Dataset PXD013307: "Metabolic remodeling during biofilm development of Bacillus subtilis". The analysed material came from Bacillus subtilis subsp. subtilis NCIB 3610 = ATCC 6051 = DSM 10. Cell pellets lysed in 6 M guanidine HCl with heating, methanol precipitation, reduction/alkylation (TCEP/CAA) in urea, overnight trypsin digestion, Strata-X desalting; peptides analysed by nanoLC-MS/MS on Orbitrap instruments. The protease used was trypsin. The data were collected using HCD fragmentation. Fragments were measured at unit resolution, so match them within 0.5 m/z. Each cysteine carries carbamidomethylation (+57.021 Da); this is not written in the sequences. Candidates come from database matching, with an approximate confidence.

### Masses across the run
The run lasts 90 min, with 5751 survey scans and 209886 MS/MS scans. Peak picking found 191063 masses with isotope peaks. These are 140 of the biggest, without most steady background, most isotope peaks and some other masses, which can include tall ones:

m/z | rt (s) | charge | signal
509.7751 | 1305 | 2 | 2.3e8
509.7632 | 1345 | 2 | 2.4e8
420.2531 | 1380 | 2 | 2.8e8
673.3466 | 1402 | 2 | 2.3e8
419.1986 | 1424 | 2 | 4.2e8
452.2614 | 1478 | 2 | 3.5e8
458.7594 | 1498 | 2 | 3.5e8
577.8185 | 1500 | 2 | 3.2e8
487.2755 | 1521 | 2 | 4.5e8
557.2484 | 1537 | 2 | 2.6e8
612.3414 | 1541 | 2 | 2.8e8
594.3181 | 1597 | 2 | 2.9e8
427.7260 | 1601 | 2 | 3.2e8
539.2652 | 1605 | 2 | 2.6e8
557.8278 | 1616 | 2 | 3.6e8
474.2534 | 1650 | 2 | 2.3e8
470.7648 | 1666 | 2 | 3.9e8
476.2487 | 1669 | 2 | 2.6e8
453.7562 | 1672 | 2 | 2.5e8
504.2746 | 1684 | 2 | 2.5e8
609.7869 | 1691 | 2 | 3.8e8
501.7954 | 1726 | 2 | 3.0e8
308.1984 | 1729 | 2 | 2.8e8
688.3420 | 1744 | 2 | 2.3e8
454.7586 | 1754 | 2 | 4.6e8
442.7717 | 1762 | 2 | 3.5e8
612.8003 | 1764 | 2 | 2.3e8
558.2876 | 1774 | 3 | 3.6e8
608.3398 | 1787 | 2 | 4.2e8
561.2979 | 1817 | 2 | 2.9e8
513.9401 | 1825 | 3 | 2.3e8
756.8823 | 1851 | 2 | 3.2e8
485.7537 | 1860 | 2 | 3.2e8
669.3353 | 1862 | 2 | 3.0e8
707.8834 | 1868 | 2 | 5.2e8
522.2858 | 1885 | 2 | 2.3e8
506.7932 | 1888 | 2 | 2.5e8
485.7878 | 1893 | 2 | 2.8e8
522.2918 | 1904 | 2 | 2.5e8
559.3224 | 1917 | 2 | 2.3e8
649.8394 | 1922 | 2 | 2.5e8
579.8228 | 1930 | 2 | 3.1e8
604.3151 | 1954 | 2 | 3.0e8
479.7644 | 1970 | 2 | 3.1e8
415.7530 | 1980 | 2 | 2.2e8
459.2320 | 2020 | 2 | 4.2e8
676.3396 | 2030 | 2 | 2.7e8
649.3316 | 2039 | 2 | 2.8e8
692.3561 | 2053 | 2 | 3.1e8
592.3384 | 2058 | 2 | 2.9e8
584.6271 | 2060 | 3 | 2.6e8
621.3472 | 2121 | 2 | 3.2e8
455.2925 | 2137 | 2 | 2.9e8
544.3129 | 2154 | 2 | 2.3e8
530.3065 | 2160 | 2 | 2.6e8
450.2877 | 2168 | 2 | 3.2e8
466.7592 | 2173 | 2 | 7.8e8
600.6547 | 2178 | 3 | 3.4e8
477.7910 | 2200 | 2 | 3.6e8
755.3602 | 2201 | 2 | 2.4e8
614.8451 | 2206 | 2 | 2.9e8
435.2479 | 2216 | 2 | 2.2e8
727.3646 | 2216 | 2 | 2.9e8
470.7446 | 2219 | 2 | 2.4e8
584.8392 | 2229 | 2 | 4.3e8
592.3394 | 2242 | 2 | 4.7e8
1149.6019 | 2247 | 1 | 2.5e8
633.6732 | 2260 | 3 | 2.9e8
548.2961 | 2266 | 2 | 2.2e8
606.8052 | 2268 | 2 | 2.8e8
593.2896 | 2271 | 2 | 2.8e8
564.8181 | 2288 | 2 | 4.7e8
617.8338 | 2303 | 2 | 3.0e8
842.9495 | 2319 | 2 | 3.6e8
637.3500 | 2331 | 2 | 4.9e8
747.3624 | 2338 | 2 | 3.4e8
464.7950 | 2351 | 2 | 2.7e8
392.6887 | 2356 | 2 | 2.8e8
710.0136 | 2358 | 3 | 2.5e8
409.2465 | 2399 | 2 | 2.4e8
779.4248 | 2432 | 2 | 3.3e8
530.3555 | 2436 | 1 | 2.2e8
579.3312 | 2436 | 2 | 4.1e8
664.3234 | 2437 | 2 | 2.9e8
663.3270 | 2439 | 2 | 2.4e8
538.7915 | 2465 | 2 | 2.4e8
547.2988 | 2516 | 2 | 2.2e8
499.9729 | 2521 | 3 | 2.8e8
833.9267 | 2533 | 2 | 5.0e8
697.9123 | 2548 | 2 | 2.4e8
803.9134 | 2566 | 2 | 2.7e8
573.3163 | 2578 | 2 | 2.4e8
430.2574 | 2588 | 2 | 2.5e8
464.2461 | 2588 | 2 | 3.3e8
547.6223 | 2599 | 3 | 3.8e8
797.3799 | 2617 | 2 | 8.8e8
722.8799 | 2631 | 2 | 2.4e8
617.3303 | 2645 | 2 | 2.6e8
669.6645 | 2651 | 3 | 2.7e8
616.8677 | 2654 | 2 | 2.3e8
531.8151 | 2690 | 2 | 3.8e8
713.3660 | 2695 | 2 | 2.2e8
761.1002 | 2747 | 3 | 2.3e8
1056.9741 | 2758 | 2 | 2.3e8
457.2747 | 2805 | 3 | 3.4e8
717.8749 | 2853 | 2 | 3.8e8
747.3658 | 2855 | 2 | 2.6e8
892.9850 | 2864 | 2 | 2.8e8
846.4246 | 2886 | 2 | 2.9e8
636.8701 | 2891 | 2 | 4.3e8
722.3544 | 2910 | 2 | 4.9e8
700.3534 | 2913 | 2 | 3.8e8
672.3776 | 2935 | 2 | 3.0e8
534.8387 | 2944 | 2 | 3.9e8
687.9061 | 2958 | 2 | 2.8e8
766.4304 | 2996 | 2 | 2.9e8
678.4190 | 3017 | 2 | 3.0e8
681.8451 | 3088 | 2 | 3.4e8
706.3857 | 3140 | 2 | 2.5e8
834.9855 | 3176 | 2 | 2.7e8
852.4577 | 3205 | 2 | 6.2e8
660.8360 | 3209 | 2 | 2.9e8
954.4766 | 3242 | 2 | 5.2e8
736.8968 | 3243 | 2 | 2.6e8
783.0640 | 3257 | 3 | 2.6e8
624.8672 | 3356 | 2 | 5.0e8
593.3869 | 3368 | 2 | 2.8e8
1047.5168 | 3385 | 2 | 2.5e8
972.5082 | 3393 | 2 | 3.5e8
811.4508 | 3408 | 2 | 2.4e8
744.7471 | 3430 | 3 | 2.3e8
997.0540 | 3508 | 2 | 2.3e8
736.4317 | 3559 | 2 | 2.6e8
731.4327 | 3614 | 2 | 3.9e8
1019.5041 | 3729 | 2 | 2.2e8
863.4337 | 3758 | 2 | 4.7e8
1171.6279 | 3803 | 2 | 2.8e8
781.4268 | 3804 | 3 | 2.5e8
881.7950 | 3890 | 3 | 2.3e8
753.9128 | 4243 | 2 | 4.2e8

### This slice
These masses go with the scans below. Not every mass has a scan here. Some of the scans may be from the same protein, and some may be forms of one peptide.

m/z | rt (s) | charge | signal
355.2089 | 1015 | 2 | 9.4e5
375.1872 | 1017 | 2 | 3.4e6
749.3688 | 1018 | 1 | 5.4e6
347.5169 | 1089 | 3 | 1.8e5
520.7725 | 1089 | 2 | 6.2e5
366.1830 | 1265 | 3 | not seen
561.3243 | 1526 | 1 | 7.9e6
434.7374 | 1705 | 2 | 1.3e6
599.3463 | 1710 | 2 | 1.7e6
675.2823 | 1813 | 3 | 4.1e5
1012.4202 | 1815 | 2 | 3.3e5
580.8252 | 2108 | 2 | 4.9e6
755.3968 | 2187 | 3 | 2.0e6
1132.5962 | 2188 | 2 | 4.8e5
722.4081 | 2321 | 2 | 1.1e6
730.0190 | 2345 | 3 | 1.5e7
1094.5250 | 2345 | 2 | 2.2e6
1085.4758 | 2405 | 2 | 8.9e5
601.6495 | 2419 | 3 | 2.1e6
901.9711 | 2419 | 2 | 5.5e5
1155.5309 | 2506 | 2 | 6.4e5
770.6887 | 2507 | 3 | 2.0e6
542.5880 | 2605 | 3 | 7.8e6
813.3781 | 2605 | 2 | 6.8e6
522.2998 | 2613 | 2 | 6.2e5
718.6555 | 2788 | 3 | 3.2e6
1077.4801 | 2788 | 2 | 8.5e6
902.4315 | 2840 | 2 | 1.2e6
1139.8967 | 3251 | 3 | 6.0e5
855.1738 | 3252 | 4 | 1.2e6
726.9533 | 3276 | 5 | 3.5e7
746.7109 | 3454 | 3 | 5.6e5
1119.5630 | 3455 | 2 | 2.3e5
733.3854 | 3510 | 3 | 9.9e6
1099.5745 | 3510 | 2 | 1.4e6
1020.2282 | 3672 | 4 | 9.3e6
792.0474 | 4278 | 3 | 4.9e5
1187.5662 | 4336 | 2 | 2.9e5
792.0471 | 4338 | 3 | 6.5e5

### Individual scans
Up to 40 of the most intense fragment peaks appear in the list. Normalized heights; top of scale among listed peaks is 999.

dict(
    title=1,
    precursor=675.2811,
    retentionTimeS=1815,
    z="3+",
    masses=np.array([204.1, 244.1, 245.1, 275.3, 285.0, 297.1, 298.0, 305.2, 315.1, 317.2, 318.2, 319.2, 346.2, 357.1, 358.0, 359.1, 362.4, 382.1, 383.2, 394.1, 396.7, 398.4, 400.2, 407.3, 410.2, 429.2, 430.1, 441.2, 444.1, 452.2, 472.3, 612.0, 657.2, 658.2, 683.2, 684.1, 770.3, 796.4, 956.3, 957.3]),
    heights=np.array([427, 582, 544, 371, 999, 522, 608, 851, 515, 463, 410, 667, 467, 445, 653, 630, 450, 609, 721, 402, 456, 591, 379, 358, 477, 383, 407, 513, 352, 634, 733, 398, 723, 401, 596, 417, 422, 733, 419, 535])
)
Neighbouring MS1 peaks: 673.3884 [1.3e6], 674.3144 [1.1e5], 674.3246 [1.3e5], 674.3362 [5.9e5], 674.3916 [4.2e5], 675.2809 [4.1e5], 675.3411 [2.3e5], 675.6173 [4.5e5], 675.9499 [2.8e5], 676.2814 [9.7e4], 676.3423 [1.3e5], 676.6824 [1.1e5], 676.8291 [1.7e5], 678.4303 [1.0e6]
Sequence: KYDDSNCGQCLACFTGK
P(correct): 0.99
Peak annotations: y2+ = 204.1 | y3+ = 305.2 | y4+ = 452.2 | y5+ = 612.0 | y6+ = 683.2 | y7+ = 796.4 | y8+ = 956.3 | b3+ = 407.3 | b6++ = 362.4

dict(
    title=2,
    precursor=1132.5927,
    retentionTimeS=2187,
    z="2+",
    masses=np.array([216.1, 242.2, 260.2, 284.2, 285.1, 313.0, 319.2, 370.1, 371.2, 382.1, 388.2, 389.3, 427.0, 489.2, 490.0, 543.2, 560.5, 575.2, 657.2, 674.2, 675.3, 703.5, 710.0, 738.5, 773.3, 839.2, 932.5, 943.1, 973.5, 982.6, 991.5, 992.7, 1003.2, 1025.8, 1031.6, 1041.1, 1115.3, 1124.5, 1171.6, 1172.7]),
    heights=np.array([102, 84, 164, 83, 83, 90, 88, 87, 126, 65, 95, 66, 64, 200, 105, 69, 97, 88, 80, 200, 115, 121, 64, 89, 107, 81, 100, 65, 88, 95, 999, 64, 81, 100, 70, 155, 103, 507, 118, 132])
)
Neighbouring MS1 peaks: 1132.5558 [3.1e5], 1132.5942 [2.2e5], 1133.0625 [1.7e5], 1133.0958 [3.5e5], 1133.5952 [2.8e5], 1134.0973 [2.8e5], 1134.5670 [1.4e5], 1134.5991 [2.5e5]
Sequence: SQNNGSLALAHNGNLVNATQLK
P(correct): 0.90
Peak annotations: y2+ = 260.2 | y3+ = 388.2 | y4+ = 489.2 | y5+ = 560.5 | y6+ = 674.2 | y7+ = 773.3 | y11+ = 1171.6 | y16++ = 839.2 | b2+ = 216.1 | b20++ = 1003.2 | y2-H2O+ = 242.2 | y3-H2O+ = 370.1 | y3-NH3+ = 371.2 | y5-NH3+ = 543.2 | y9-H2O+ = 982.6 | b3-NH3+ = 313.0 | b4-NH3+ = 427.0 | precursor-NH3++ = 1124.5 | y6+ 13C = 675.3

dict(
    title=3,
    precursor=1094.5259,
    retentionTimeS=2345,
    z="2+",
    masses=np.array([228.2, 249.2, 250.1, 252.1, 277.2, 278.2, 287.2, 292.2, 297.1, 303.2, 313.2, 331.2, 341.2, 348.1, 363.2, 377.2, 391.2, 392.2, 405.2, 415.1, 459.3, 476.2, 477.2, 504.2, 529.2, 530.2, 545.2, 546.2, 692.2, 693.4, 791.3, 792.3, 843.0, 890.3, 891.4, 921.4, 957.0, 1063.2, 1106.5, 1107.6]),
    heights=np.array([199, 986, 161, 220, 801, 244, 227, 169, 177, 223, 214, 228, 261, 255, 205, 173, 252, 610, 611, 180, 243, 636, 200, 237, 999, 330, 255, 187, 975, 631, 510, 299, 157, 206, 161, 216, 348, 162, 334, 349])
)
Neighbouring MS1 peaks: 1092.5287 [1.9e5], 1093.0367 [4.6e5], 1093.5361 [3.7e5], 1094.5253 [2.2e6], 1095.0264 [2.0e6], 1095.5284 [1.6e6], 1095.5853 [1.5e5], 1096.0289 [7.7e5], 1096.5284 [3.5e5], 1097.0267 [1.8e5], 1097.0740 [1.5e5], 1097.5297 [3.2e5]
Sequence: YLAGVSAQYESEVVYHNMK
P(correct): 0.99
Peak annotations: y3+ = 392.2 | y4+ = 529.2 | y5+ = 692.2 | y6+ = 791.3 | y7+ = 890.3 | y9+ = 1106.5 | y14++ = 843.0 | y16++ = 921.4 | b2+ = 277.2 | b3+ = 348.1 | b4+ = 405.2 | b5+ = 504.2 | b3-NH3+ = 331.2 | a2+ = 249.2 | a4+ = 377.2 | y4+ 13C = 530.2 | y6+ 13C = 792.3

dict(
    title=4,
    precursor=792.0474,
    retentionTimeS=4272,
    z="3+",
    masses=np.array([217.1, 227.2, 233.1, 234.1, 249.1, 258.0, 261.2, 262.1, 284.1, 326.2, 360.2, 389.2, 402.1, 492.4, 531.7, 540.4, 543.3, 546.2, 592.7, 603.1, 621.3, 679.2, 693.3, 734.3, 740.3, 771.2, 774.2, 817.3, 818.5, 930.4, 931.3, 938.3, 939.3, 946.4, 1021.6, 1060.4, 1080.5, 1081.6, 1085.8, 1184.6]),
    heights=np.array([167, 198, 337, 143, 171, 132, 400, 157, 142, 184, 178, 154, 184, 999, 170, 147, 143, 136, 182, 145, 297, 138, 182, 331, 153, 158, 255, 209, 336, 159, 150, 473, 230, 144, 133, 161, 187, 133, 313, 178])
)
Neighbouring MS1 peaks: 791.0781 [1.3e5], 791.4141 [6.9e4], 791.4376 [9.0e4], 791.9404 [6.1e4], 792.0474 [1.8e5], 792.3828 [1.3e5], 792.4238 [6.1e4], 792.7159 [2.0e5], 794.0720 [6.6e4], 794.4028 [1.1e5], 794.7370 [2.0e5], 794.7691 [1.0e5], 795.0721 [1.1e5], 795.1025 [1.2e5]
Sequence: GISEEEATEMIVM(ox)GFIEPFTK
P(correct): 0.99
Peak annotations: y4+ = 492.4 | y5+ = 621.3 | y6+ = 734.3 | y8+ = 938.3 | y9+ = 1085.8 | y9++ = 543.3 | y10+ = 1184.6 | y10++ = 592.7 | y16++ = 930.4 | b3+ = 258.0 | b8+ = 817.3 | b9+ = 946.4 | y8+ 13C = 939.3

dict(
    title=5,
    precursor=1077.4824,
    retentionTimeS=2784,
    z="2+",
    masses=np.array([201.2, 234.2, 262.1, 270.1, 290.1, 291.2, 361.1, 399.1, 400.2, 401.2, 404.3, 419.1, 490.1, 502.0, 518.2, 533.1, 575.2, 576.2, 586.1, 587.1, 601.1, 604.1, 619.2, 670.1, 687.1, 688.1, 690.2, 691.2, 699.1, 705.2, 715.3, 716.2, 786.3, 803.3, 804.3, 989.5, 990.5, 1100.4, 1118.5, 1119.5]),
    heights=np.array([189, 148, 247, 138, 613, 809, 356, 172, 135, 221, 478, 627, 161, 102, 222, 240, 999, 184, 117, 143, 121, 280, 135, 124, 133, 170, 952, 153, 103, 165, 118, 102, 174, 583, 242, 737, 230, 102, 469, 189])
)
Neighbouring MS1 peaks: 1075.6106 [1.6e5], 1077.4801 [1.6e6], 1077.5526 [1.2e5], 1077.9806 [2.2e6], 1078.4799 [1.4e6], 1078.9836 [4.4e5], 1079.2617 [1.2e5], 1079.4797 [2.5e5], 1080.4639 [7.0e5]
Sequence: TVCEENATMEWIDGNIGSK
P(correct): 0.99
Peak annotations: y2+ = 234.2 | y3+ = 291.2 | y4+ = 404.3 | y5+ = 518.2 | y6+ = 575.2 | y7+ = 690.2 | y8+ = 803.3 | y9+ = 989.5 | y10+ = 1118.5 | b2+ = 201.2 | b3+ = 361.1 | b4+ = 490.1 | b5+ = 619.2 | b5-H2O+ = 601.1 | b6-H2O+ = 715.3 | a6+ = 705.2 | b7-H2O+ or y8-NH3+ = 786.3 | y6+ 13C = 576.2 | y7+ 13C = 691.2 | y9+ 13C = 990.5 | y10+ 13C = 1119.5

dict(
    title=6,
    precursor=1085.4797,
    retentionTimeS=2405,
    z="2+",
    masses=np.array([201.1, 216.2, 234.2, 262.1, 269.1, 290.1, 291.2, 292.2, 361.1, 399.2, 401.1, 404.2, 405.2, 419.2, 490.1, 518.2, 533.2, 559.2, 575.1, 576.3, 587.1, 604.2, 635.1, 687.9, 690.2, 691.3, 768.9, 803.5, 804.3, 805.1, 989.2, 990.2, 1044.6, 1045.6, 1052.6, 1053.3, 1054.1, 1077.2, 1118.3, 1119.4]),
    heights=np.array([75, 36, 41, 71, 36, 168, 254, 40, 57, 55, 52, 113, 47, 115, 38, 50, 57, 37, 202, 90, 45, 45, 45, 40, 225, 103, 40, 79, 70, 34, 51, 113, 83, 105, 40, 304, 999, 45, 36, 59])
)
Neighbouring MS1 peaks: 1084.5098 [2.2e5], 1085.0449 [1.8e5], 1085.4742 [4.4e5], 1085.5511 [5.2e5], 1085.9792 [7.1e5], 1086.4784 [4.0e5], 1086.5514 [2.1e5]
Against scan 5, the neutral mass is about 15.99 Da heavier. Recurring here: scan 5's y2+, y3+, y4+, y5+, y6+, y7+, y8+ and y10+.
Sequence: TVCEENATM(ox)EWIDGNIGSK
P(correct): 0.99
Peak annotations: y2+ = 234.2 | y3+ = 291.2 | y4+ = 404.2 | y5+ = 518.2 | y6+ = 575.1 | y7+ = 690.2 | y8+ = 803.5 | y10+ = 1118.3 | b2+ = 201.1 | b3+ = 361.1 | b4+ = 490.1 | b9+ = 1052.6 | y6+ 13C = 576.3 | y7+ 13C = 691.3

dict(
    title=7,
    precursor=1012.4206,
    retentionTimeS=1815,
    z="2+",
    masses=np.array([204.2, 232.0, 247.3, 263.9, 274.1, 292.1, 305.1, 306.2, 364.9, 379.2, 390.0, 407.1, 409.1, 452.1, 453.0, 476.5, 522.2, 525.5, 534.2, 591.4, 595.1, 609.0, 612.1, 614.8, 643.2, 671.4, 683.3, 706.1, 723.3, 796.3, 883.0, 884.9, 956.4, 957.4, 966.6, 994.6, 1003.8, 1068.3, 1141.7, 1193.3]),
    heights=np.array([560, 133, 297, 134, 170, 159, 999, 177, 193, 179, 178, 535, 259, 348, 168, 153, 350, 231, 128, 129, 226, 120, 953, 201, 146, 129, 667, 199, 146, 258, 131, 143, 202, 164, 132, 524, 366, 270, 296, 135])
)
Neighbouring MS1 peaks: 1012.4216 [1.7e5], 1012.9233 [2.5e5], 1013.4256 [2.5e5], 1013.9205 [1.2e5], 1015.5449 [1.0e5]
Same neutral mass as scan 1, in a different charge state and at about the same time. Recurring here: scan 1's b3+, y2+, y3+, y4+, y5+, y6+, y7+ and y8+.
Sequence: KYDDSNCGQCLACFTGK
P(correct): 0.99
Peak annotations: y2+ = 204.2 | y3+ = 305.1 | y4+ = 452.1 | y5+ = 612.1 | y6+ = 683.3 | y7+ = 796.3 | y8+ = 956.4 | b2+ = 292.1 | b3+ = 407.1 | b4+ = 522.2 | b6+ = 723.3 | b9+ = 1068.3 | b10++ = 614.8 | b11++ = 671.4 | y5-NH3+ = 595.1 | b2-H2O+ = 274.1 | b3-NH3+ = 390.0 | a3+ = 379.2 | precursor-H2O++ = 1003.8

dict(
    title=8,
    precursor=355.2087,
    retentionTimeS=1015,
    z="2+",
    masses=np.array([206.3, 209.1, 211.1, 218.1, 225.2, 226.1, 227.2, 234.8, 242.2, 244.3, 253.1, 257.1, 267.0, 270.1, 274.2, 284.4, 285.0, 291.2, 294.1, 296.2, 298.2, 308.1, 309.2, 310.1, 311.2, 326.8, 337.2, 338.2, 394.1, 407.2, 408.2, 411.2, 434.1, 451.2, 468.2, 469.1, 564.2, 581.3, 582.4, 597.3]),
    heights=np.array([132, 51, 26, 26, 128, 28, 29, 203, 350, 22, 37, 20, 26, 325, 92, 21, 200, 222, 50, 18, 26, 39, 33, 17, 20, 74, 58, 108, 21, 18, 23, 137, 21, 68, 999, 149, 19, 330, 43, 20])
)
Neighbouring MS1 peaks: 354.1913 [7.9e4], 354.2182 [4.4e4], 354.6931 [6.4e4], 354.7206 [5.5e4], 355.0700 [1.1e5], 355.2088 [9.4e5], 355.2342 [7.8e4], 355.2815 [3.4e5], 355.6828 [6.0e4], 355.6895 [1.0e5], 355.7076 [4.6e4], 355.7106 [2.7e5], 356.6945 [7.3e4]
Sequence: GAIGHVR
P(correct): 0.99
Peak annotations: y2+ = 274.2 | y3+ = 411.2 | y4+ = 468.2 | y4++ = 234.8 | y5+ = 581.3 | y5++ = 291.2 | b3+ = 242.2 | a5+ = 408.2 | y4+ 13C = 469.1 | y5+ 13C = 582.4

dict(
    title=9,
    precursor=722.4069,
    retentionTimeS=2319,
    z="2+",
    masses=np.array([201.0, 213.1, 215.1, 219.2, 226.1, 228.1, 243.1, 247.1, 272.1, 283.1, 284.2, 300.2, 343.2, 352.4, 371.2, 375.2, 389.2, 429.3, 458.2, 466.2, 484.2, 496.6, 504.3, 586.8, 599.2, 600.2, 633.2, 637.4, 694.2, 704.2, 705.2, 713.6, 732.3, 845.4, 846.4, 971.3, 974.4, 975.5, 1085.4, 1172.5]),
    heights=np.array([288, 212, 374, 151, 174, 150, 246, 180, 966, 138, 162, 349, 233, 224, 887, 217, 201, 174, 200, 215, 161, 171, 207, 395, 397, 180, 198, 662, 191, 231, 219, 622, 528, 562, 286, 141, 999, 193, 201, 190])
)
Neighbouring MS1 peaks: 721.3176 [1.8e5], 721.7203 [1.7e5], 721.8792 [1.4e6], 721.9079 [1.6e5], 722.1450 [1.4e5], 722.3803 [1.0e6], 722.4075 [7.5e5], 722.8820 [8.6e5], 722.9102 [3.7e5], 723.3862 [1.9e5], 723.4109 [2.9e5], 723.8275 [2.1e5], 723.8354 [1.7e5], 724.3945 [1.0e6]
Sequence: GLTK(but)EIVEEISR
P(correct): 0.85
Peak annotations: y3+ = 375.2 | y4+ = 504.3 | y5+ = 633.2 | y6+ = 732.3 | y7+ = 845.4 | y8+ = 974.4 | y9+ = 1172.5 | y9++ = 586.8 | y10++ = 637.4 | b3+ = 272.1 | b5+ = 599.2 | precursor-H2O++ = 713.6 | b5+ 13C = 600.2 | y7+ 13C = 846.4 | y8+ 13C = 975.5

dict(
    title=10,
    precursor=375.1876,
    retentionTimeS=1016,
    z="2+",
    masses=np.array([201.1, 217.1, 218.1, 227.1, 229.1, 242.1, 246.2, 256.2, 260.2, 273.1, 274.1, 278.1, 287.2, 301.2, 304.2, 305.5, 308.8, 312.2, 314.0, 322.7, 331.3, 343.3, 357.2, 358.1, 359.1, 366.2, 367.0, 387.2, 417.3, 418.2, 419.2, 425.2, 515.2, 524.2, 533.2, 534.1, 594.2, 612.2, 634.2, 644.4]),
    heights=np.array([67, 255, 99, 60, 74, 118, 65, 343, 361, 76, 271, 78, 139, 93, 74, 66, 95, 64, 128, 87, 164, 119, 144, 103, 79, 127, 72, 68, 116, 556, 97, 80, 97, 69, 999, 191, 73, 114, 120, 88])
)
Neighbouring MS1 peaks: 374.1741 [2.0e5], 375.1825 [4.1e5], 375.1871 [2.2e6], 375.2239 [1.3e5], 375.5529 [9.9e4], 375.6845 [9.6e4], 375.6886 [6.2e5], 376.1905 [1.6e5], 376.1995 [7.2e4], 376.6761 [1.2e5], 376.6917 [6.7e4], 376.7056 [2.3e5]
Sequence: DTDSALK
P(correct): 0.99
Peak annotations: y2+ = 260.2 | y3+ = 331.3 | y4+ = 418.2 | y5+ = 533.2 | y6+ = 634.2 | b2+ = 217.1 | y2-H2O+ = 242.1 | y5-H2O+ = 515.2 | a3+ = 304.2 | precursor-H2O++ = 366.2 | y5+ 13C = 534.1

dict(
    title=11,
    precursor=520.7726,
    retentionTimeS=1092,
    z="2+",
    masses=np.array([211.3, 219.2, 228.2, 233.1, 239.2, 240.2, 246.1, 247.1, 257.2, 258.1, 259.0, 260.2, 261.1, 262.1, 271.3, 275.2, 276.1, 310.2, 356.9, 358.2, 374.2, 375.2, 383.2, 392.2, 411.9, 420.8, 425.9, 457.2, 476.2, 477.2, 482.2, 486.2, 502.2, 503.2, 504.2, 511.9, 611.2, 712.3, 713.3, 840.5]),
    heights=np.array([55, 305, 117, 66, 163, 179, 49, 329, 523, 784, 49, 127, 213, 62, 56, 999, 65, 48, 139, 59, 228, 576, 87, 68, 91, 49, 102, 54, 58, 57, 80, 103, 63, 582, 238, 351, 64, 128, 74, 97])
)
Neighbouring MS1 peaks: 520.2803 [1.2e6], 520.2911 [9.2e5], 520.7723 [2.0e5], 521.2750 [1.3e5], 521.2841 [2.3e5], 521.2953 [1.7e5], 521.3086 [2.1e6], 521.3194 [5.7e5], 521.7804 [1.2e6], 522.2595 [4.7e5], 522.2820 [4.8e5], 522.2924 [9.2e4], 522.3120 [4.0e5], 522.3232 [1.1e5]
Sequence: EAGATEVHVK
P(correct): 0.99
Peak annotations: y2+ = 246.1 | y3+ = 383.2 | y4+ = 482.2 | y5+ = 611.2 | y6+ = 712.3 | y6++ = 356.9 | y7++ = 392.2 | y8+ = 840.5 | y8++ = 420.8 | b3+ = 258.1 | y2-H2O+ = 228.2 | b3-H2O+ = 240.2 | y8-H2O++ or b5-H2O+ = 411.9 | precursor-H2O++ = 511.9 | y6+ 13C = 713.3

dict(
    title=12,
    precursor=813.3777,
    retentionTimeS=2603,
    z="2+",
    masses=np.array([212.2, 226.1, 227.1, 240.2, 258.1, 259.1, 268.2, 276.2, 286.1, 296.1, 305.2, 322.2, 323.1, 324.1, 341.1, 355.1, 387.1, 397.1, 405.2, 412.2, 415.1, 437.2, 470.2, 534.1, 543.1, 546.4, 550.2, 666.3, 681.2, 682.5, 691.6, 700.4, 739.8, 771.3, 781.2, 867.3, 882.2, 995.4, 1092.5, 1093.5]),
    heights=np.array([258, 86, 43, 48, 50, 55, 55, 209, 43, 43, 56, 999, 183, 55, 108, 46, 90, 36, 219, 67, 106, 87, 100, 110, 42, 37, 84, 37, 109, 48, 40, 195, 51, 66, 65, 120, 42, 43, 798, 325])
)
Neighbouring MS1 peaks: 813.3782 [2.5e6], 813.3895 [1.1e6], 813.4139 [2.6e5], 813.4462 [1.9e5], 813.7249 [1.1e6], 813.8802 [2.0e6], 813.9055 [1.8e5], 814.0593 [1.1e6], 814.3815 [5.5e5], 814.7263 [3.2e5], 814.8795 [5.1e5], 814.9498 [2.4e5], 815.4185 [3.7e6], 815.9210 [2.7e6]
Sequence: M(ox)KEEPQWMLDFR
P(correct): 0.99
Peak annotations: y2+ = 322.2 | y3+ = 437.2 | y4+ = 550.2 | y5+ = 681.2 | y6+ = 867.3 | y7+ = 995.4 | y8+ = 1092.5 | y11++ = 739.8 | b2+ = 276.2 | b3+ = 405.2 | b4+ = 534.1 | y2-NH3+ = 305.2 | b2-H2O+ = 258.1 | b2-NH3+ = 259.1 | b3-H2O+ = 387.1 | y8+ 13C = 1093.5

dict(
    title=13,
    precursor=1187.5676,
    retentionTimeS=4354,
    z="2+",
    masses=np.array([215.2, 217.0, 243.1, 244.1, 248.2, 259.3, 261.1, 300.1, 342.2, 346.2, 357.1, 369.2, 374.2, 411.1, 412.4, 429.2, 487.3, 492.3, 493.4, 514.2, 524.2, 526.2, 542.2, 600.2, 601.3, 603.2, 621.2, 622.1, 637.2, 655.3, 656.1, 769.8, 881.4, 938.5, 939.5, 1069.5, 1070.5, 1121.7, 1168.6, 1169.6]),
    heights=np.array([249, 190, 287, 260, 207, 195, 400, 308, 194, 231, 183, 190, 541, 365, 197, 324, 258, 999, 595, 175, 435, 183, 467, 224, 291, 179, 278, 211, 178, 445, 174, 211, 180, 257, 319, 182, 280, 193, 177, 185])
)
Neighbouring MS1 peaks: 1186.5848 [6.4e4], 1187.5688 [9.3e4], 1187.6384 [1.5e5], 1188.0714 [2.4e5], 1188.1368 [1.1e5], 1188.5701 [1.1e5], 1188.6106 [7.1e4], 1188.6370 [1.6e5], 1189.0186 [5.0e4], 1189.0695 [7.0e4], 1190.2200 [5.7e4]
Same neutral mass as scan 4, in a different charge state. A modification may sit on another residue here, which would move the fragments between the two sites. The peaks in common include scan 4's y4+, y5+ and y8+.
Sequence: GISEEEATEM(ox)IVMGFIEPFTK
P(correct): 0.90
Peak annotations: y2+ = 248.2 | y4+ = 492.3 | y5+ = 621.2 | y7+ = 881.4 | y8+ = 938.5 | y9+ = 1069.5 | y10+ = 1168.6 | b4-H2O+ = 369.2

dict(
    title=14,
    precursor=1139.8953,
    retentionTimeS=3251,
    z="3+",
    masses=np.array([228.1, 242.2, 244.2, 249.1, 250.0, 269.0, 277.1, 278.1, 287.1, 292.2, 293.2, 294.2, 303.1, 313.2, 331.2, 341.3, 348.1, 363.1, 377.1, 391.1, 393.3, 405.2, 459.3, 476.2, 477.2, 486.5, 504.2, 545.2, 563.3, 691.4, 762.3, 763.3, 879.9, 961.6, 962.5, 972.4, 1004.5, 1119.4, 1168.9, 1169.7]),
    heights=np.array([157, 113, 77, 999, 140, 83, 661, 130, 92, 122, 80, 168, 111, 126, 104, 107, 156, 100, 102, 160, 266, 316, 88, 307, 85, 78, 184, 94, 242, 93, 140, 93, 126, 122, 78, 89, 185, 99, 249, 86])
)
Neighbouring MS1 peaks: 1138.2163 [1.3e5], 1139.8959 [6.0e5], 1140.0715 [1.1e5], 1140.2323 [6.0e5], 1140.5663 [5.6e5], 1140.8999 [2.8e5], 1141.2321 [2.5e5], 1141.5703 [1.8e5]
Relative to scan 3, this peptide measures about 1229.63 Da heavier. Shared peaks include that scan's b2+, b3+, b4+ and b5+.
Sequence: YLAGVSAQYESEVVYHNMKEDLEAQGIVFK
P(correct): 0.99
Peak annotations: y2+ = 294.2 | y3+ = 393.3 | y5+ = 563.3 | y6+ = 691.4 | y9+ = 1004.5 | y10+ = 1119.4 | y15++ = 879.9 | y16++ = 961.6 | y20++ = 1168.9 | y25+++ = 972.4 | b2+ = 277.1 | b3+ = 348.1 | b4+ = 405.2 | b5+ = 504.2 | y5-H2O+ = 545.2 | a2+ = 249.1 | a5+ = 476.2 | y7+ or a8+ = 762.3

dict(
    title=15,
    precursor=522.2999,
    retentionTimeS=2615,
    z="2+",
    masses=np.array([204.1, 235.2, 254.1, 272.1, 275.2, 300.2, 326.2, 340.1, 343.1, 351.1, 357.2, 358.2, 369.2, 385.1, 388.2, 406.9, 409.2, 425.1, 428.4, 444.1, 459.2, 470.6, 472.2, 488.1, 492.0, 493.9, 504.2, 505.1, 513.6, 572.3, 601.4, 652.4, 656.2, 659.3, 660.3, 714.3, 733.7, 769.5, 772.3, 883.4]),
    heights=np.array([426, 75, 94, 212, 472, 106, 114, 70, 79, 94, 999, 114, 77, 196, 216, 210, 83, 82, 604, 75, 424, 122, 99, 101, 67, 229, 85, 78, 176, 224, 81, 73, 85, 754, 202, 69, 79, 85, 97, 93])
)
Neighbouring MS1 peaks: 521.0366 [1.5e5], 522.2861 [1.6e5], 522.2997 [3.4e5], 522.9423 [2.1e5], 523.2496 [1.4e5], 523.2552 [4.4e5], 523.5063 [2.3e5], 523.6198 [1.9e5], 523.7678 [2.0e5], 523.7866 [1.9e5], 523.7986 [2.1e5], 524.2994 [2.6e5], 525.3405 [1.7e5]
Sequence: GMT(-h2o)LSIALAGK
P(correct): 0.90
Peak annotations: y2+ = 204.1 | y3+ = 275.2 | y4+ = 388.2 | y5+ = 459.2 | y6+ = 572.3 | y7+ = 659.3 | y8+ = 772.3 | y9++ = 428.4 | y10++ = 493.9 | b3+ = 272.1 | b4+ = 385.1 | b5+ = 472.2 | b7+ = 656.2 | b8+ = 769.5 | b3-H2O+ = 254.1 | a4+ = 357.2 | a5+ = 444.1 | precursor-H2O++ = 513.6 | y7+ 13C = 660.3

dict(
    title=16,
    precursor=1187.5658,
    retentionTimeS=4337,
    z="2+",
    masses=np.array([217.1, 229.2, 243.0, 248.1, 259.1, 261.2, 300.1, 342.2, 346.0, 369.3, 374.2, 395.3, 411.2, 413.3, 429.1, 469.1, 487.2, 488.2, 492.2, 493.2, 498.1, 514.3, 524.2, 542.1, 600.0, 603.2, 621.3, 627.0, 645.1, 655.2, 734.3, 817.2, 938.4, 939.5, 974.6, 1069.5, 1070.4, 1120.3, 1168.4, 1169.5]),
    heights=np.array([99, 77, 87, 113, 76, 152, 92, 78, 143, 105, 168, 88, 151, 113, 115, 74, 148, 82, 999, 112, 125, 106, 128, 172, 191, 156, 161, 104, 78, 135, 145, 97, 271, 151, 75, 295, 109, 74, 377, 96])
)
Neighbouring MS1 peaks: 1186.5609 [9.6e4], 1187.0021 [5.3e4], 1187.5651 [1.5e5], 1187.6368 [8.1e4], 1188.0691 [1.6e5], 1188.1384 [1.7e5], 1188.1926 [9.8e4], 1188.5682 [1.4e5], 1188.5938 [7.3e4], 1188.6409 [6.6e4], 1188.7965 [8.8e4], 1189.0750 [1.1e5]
Same neutral mass as scan 4, at another charge. A modification may sit on another residue here, which would move the fragments between the two sites. Shared peaks include scan 4's b8+, y4+, y5+, y6+ and y8+.
Sequence: GISEEEATEM(ox)IVMGFIEPFTK
P(correct): 0.98
Peak annotations: y2+ = 248.1 | y3+ = 395.3 | y4+ = 492.2 | y5+ = 621.3 | y6+ = 734.3 | y8+ = 938.4 | y9+ = 1069.5 | y10+ = 1168.4 | b6+ = 645.1 | b8+ = 817.2 | y5-H2O+ = 603.2 | b5-H2O+ = 498.1 | y4+ 13C = 493.2 | y8+ 13C = 939.5 | y9+ 13C = 1070.4 | y10+ 13C = 1169.5

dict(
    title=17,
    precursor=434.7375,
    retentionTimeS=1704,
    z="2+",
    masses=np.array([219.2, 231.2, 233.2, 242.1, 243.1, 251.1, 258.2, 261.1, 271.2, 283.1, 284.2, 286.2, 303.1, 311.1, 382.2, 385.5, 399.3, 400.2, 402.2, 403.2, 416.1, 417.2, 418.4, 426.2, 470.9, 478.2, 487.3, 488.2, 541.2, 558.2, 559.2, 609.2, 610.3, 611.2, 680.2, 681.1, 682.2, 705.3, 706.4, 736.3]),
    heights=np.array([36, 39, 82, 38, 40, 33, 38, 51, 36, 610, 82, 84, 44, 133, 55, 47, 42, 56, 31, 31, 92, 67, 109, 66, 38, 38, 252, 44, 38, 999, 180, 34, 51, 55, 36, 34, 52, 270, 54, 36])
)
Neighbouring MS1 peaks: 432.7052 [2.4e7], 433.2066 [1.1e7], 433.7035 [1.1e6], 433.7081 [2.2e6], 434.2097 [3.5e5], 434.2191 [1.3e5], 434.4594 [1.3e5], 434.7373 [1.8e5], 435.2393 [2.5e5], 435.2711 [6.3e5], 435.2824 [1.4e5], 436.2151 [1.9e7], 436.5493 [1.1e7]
Sequence: YFAAIQR
P(correct): 0.99
Peak annotations: y2+ = 303.1 | y3+ = 416.1 | y4+ = 487.3 | y5+ = 558.2 | y6+ = 705.3 | b2+ = 311.1 | b3+ = 382.2 | y2-NH3+ = 286.2 | y5-NH3+ = 541.2 | a2+ = 283.1 | y4+ 13C = 488.2 | y5+ 13C = 559.2 | y6+ 13C = 706.4

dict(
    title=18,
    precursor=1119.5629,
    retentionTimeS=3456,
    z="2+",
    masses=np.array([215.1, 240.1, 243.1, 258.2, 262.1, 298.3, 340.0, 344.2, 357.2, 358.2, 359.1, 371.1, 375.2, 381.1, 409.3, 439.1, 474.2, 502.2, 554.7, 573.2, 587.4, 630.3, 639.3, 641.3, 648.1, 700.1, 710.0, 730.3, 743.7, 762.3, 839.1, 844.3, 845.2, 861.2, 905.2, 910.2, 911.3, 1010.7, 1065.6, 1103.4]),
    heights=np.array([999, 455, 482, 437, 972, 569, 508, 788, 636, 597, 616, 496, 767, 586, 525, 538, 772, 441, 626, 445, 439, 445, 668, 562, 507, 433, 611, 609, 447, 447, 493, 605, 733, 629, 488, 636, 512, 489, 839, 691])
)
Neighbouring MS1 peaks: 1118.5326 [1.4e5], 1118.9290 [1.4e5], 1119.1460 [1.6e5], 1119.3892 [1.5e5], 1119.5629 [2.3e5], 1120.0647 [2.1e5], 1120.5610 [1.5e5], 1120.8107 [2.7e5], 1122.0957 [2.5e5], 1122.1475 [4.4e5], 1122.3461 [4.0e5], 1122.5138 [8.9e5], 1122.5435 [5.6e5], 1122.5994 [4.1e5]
Sequence: SLAHDDAEAVAEAIDLELLDK
P(correct): 0.90
Peak annotations: y2+ = 262.1 | y3+ = 375.2 | y6+ = 730.3 | y7+ = 845.2 | b4+ = 409.3 | b6+ = 639.3 | b8+ = 839.1 | b9+ = 910.2

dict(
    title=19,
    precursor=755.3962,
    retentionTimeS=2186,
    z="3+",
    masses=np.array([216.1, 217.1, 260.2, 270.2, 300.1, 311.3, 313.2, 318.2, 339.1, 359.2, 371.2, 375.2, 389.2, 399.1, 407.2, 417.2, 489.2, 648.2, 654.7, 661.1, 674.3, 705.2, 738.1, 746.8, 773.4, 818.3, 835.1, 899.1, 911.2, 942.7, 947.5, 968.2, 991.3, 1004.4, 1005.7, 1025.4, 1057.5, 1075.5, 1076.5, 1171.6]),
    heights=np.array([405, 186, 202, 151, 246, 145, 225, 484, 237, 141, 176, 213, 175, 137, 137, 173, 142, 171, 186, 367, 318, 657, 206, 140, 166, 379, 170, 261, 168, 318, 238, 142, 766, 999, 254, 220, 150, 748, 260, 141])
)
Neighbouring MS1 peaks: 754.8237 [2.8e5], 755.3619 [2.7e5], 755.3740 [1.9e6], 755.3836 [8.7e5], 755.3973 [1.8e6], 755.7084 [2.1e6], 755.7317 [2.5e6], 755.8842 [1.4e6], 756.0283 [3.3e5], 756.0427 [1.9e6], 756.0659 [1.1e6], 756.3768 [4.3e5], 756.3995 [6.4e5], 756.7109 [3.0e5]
Same neutral mass as scan 2, at another charge and at about the same time. The peaks in common include scan 2's b2+, y2+, y4+, y6+, y7+ and y11+.
Sequence: SQNNGSLALAHNGNLVNATQLK
P(correct): 0.90
Peak annotations: y2+ = 260.2 | y4+ = 489.2 | y6+ = 674.3 | y7+ = 773.4 | y10+ = 1057.5 | y11+ = 1171.6 | y12++ = 654.7 | y18++ = 911.2 | y19++ = 968.2 | y20++ = 1025.4 | b2+ = 216.1 | y3-NH3+ = 371.2 | b3-NH3+ = 313.2 | b11-H2O+ = 1075.5 | y14++ or b15++ = 746.8 | b11-H2O+ 13C = 1076.5

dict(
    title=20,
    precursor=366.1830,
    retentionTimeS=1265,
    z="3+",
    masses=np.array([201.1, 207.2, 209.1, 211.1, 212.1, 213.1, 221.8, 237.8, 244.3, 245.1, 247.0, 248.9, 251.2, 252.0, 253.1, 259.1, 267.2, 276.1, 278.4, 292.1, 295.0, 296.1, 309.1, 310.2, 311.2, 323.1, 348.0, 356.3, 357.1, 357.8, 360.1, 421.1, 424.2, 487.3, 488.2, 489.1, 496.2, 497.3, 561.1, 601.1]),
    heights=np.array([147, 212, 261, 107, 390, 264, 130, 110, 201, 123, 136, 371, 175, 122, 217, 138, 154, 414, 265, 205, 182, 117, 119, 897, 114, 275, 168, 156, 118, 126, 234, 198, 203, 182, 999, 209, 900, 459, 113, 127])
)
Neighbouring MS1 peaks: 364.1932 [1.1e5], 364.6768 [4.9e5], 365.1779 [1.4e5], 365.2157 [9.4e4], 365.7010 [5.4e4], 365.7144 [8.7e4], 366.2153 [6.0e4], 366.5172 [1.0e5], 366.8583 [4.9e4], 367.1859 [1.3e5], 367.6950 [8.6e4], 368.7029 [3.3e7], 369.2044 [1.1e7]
Sequence: KM(ox)PDIGEYK
P(correct): 0.85
Peak annotations: y2+ = 310.2 | y4+ = 496.2 | y4++ = 248.9 | b2+ = 276.1 | b4+ = 488.2 | b2-NH3+ = 259.1 | y2-H2O+ or b5-H2O++ = 292.1 | b4+ 13C = 489.1

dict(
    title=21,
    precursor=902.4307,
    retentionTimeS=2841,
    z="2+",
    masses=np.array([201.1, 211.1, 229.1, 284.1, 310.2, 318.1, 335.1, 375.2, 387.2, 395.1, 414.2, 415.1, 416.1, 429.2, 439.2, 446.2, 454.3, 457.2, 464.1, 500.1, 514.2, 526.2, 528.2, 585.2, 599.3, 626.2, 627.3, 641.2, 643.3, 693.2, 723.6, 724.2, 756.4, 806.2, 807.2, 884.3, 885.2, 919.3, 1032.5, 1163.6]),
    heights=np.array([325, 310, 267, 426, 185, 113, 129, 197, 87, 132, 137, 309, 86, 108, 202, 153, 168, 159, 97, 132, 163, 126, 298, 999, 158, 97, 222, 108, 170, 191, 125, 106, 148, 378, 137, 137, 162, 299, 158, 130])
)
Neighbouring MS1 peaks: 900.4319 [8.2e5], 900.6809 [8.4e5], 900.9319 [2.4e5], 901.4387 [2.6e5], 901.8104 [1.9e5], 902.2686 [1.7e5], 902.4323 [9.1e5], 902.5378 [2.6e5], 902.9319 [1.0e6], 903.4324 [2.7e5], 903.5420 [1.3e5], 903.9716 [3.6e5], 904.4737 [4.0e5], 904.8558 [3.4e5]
Sequence: EVEPGEMLIINDEGMK
P(correct): 0.99
Peak annotations: y3+ = 335.1 | y4+ = 464.1 | y6+ = 693.2 | y7+ = 806.2 | y8+ = 919.3 | y9+ = 1032.5 | y10+ = 1163.6 | b2+ = 229.1 | b6+ = 641.2 | b8+ = 885.2 | y3-NH3+ = 318.1 | b2-H2O+ = 211.1 | a2+ = 201.1 | y7+ 13C = 807.2

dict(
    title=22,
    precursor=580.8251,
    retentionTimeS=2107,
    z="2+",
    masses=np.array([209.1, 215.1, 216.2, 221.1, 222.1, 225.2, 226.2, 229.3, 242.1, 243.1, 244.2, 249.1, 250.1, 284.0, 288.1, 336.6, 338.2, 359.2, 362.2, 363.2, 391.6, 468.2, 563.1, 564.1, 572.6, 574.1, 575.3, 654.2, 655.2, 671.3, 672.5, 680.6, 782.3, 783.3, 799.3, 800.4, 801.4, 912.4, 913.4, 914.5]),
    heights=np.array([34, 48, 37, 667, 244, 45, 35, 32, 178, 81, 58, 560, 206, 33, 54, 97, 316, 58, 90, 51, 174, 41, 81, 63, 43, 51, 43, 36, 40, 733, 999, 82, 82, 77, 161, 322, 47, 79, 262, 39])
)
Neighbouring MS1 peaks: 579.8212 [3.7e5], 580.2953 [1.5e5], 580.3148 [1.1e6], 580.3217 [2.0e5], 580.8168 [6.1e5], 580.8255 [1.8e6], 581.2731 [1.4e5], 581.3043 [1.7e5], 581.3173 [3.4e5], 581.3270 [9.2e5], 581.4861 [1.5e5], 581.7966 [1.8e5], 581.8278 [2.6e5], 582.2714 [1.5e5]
Sequence: TFIQPSQALR
P(correct): 0.99
Peak annotations: y2+ = 288.1 | y3+ = 359.2 | y5+ = 574.1 | y6+ = 671.3 | y6++ = 336.6 | y7+ = 799.3 | y8+ = 912.4 | b2+ = 249.1 | b3+ = 362.2 | y7-NH3+ = 782.3 | a2+ = 221.1

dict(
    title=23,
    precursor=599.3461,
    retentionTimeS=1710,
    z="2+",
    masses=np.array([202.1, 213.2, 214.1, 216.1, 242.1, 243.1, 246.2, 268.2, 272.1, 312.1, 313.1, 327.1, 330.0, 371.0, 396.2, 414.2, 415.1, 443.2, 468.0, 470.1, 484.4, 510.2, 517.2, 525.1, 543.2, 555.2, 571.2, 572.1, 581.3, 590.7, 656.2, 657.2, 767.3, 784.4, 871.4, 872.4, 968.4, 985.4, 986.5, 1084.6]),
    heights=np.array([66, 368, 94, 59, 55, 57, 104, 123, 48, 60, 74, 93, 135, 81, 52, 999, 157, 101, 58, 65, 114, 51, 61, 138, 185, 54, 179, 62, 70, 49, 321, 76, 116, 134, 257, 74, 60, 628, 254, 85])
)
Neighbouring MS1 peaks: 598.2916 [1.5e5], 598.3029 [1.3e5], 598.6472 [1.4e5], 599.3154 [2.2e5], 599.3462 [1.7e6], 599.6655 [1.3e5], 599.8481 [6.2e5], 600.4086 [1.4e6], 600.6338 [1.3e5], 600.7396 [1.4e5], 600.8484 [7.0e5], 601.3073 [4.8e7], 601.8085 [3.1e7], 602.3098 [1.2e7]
Sequence: IVNSQLEPAVK
P(correct): 0.99
Peak annotations: y2+ = 246.2 | y5+ = 543.2 | y5++ = 272.1 | y6+ = 656.2 | y8+ = 871.4 | y9+ = 985.4 | y10+ = 1084.6 | b2+ = 213.2 | b3+ = 327.1 | y9-NH3+ = 968.4 | y9-H2O++ = 484.4 | b7-NH3+ = 767.3 | y4+ or b4+ = 414.2 | b5-NH3+ or y5-H2O+ = 525.1 | y7+ or b7+ = 784.4 | y6+ 13C = 657.2 | y8+ 13C = 872.4 | y9+ 13C = 986.5

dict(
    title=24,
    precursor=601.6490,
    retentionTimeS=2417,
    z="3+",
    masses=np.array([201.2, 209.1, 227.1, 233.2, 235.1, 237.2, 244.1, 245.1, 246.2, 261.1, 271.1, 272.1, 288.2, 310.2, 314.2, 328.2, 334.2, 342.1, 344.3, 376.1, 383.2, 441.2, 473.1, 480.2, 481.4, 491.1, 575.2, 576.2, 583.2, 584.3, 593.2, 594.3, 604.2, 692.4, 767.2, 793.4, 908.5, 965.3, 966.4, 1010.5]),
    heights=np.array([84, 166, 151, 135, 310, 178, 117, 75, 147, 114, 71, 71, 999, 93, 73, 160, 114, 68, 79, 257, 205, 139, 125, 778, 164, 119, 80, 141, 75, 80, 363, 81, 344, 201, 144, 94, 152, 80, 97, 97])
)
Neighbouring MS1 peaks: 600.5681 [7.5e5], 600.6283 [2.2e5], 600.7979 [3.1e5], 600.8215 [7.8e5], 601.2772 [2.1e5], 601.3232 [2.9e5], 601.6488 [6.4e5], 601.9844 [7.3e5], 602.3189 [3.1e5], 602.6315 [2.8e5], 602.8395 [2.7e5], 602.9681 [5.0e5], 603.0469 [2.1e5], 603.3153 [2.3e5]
Sequence: YPTEIYQDTVLPHVK
P(correct): 0.99
Peak annotations: y2+ = 246.2 | y3+ = 383.2 | y4+ = 480.2 | y5+ = 593.2 | y6+ = 692.4 | y7+ = 793.4 | y8+ = 908.5 | b2+ = 261.1 | b4+ = 491.1 | b5+ = 604.2 | b6+ = 767.2 | b8+ = 1010.5 | y5-H2O+ = 575.2 | b4-H2O+ = 473.1 | a2+ = 233.2 | a3+ = 334.2 | y4+ 13C = 481.4 | y5+ 13C = 594.3

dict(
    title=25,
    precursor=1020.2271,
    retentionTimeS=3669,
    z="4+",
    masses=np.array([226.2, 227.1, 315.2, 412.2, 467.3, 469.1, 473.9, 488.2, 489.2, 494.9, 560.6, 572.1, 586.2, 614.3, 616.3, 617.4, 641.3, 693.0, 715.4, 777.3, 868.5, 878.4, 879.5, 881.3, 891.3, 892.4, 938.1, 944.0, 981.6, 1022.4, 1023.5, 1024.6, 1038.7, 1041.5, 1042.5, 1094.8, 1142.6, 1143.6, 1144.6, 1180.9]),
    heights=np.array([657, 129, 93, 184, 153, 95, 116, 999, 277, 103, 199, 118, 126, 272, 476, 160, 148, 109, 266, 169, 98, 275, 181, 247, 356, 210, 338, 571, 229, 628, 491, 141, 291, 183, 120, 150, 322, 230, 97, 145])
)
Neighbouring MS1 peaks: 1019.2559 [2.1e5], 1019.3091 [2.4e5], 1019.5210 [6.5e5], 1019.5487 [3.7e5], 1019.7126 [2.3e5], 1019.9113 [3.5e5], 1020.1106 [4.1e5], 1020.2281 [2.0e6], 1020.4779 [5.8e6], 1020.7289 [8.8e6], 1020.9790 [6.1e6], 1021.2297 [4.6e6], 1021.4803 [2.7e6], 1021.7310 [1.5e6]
Sequence: SLEHFYNMPMPQWGGDLNSLNFDEITYYVKPSER
P(correct): 0.99
Peak annotations: y4+ = 488.2 | y5+ = 616.3 | y6+ = 715.4 | y7+ = 878.4 | y8+ = 1041.5 | y9+ = 1142.6 | y11++ = 693.0 | y20++ = 1180.9 | y22+++ = 868.5 | b4+ = 467.3 | b5+ = 614.3 | b6+ = 777.3 | b7+ = 891.3 | b8+ = 1022.4 | a5+ = 586.2 | y4+ 13C = 489.2 | y5+ 13C = 617.4 | y7+ 13C = 879.5 | b7+ 13C = 892.4 | b8+ 13C = 1023.5 | y8+ 13C = 1042.5 | y9+ 13C = 1143.6

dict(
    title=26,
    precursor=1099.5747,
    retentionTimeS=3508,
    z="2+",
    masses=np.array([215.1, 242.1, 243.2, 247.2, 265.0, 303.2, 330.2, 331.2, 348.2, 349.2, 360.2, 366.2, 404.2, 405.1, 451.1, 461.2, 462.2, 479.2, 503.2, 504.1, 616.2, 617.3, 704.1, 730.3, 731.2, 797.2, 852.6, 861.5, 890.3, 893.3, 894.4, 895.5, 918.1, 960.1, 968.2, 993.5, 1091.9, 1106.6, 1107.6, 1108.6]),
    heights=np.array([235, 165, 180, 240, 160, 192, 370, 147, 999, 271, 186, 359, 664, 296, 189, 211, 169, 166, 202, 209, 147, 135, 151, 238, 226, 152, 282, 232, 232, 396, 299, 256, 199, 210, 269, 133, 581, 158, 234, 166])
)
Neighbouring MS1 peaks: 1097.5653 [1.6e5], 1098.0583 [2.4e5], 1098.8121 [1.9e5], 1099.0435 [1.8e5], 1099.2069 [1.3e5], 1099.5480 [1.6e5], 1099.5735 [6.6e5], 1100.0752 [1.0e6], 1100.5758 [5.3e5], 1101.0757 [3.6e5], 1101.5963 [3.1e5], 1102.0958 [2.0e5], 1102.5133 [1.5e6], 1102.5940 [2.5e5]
Sequence: YTTIQNWANNVYNLVTKR
P(correct): 0.99
Peak annotations: y2+ = 303.2 | y3+ = 404.2 | y4+ = 503.2 | y5+ = 616.2 | y6+ = 730.3 | y7+ = 893.3 | y9+ = 1106.6 | b2+ = 265.0 | b3+ = 366.2 | b4+ = 479.2 | b2-H2O+ = 247.2 | b3-H2O+ = 348.2 | b4-H2O+ = 461.2 | b6-NH3+ = 704.1 | b7-NH3+ = 890.3 | a4+ = 451.1

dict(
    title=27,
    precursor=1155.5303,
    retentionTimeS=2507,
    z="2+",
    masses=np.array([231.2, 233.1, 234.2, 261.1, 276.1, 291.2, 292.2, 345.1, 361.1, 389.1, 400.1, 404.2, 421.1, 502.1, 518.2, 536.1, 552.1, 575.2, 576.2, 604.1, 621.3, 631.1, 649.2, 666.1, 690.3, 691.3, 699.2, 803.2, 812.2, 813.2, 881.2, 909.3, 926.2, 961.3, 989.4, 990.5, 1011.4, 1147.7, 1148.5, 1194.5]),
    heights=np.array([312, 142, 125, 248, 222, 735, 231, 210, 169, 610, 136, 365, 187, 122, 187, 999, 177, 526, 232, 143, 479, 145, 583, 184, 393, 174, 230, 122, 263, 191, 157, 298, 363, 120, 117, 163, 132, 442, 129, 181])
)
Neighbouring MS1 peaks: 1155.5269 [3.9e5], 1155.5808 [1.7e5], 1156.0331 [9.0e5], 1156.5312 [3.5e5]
Compared with scan 5, the neutral mass is about 156.10 Da heavier. The peaks in common include that scan's y3+, y4+, y5+, y6+, y7+, y8+ and y9+.
Sequence: RTVCEENATMEWIDGNIGSK
P(correct): 0.90
Peak annotations: y3+ = 291.2 | y4+ = 404.2 | y5+ = 518.2 | y6+ = 575.2 | y7+ = 690.3 | y8+ = 803.2 | y9+ = 989.4 | y6+ 13C = 576.2 | y7+ 13C = 691.3

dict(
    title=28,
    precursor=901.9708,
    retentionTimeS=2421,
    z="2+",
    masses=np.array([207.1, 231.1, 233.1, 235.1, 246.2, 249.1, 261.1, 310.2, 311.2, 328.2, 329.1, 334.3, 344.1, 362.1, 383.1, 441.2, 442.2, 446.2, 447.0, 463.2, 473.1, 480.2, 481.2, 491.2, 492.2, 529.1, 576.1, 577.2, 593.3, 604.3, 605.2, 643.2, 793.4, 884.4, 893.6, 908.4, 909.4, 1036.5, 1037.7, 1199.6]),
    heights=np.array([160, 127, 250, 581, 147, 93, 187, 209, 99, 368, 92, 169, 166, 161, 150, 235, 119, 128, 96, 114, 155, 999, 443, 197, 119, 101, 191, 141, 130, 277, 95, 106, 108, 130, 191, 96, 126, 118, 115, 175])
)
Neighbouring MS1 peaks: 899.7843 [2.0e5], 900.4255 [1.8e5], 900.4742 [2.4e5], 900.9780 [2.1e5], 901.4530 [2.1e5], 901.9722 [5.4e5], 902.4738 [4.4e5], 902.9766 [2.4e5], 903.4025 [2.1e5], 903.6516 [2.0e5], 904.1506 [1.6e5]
Same neutral mass as scan 24, at another charge and at about the same time. The peaks in common include that scan's b4+, b5+, y2+, y3+, y4+, y5+, y7+ and y8+.
Sequence: YPTEIYQDTVLPHVK
P(correct): 0.99
Peak annotations: y2+ = 246.2 | y3+ = 383.1 | y4+ = 480.2 | y5+ = 593.3 | y7+ = 793.4 | y8+ = 908.4 | y9+ = 1036.5 | y10+ = 1199.6 | b2+ = 261.1 | b3+ = 362.1 | b4+ = 491.2 | b5+ = 604.3 | b3-H2O+ = 344.1 | b4-H2O+ = 473.1 | a2+ = 233.1 | a4+ or y4-NH3+ = 463.2 | y4+ 13C = 481.2 | b5+ 13C = 605.2

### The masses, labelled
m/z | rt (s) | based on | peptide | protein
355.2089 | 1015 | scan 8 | GAIGHVR | purF
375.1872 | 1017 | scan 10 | DTDSALK | sufB
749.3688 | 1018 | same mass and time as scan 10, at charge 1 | DTDSALK | sufB
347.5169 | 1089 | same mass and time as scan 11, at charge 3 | EAGATEVHVK | purF
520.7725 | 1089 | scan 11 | EAGATEVHVK | purF
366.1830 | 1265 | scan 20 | KM(ox)PDIGEYK | sufB
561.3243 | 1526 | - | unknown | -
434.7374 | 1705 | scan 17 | YFAAIQR | yoyC
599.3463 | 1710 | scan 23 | IVNSQLEPAVK | yoyC
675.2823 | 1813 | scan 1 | KYDDSNCGQCLACFTGK | purF
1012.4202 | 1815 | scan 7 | KYDDSNCGQCLACFTGK | purF
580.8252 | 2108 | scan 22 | TFIQPSQALR | purF
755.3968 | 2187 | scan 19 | SQNNGSLALAHNGNLVNATQLK | purF
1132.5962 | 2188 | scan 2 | SQNNGSLALAHNGNLVNATQLK | purF
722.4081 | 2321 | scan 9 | GLTK(but)EIVEEISR | sufB
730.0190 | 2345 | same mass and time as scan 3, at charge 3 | YLAGVSAQYESEVVYHNMK | sufB
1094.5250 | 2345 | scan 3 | YLAGVSAQYESEVVYHNMK | sufB
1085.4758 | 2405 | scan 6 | TVCEENATM(ox)EWIDGNIGSK | sufB
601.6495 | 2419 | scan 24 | YPTEIYQDTVLPHVK | purF
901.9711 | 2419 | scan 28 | YPTEIYQDTVLPHVK | purF
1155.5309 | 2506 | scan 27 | RTVCEENATMEWIDGNIGSK | sufB
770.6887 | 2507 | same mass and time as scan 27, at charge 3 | RTVCEENATMEWIDGNIGSK | sufB
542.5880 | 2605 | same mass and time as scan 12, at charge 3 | M(ox)KEEPQWMLDFR | sufB
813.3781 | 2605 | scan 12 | M(ox)KEEPQWMLDFR | sufB
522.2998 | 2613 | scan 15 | GMT(-h2o)LSIALAGK | sufB
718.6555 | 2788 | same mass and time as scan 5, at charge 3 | TVCEENATMEWIDGNIGSK | sufB
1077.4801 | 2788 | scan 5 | TVCEENATMEWIDGNIGSK | sufB
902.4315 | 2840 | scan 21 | EVEPGEMLIINDEGMK | purF
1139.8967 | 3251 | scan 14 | YLAGVSAQYESEVVYHNMKEDLEAQGIVFK | sufB
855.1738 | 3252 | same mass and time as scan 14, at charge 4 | YLAGVSAQYESEVVYHNMKEDLEAQGIVFK | sufB
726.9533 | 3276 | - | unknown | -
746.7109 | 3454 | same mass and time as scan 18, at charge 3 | SLAHDDAEAVAEAIDLELLDK | yoyC
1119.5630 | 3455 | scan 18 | SLAHDDAEAVAEAIDLELLDK | yoyC
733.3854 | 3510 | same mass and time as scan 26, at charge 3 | YTTIQNWANNVYNLVTKR | sufB
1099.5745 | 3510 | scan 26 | YTTIQNWANNVYNLVTKR | sufB
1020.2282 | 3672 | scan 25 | SLEHFYNMPMPQWGGDLNSLNFDEITYYVKPSER | sufB
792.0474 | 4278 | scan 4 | GISEEEATEMIVM(ox)GFIEPFTK | sufB
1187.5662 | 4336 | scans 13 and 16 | GISEEEATEM(ox)IVMGFIEPFTK | sufB
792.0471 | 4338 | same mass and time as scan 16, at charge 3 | GISEEEATEM(ox)IVMGFIEPFTK | sufB

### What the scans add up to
- Scans 1, 2, 7, 8, 11, 19, 21, 22, 24 and 28: 7 peptides of Amidophosphoribosyltransferase (purF, P00497). These scans cover residues 77-83, 102-123, 219-234, 323-332, 374-383 and 439-470 of its 476 residues.
- Scans 3, 4, 5, 6, 9, 10, 12, 13, 14, 15, 16, 20, 25, 26 and 27: 12 peptides of Iron-sulfur cluster assembly protein SufB (sufB, O32162). These scans cover residues 4-12, 28-51, 54-87, 115-151, 258-294, 311-321 and 422-442 of its 465 residues.
- Scans 17, 18 and 23: 3 peptides of Uncharacterized protein YoyC (yoyC, O68260). These scans cover residues 19-39 and 53-70 of its 92 residues.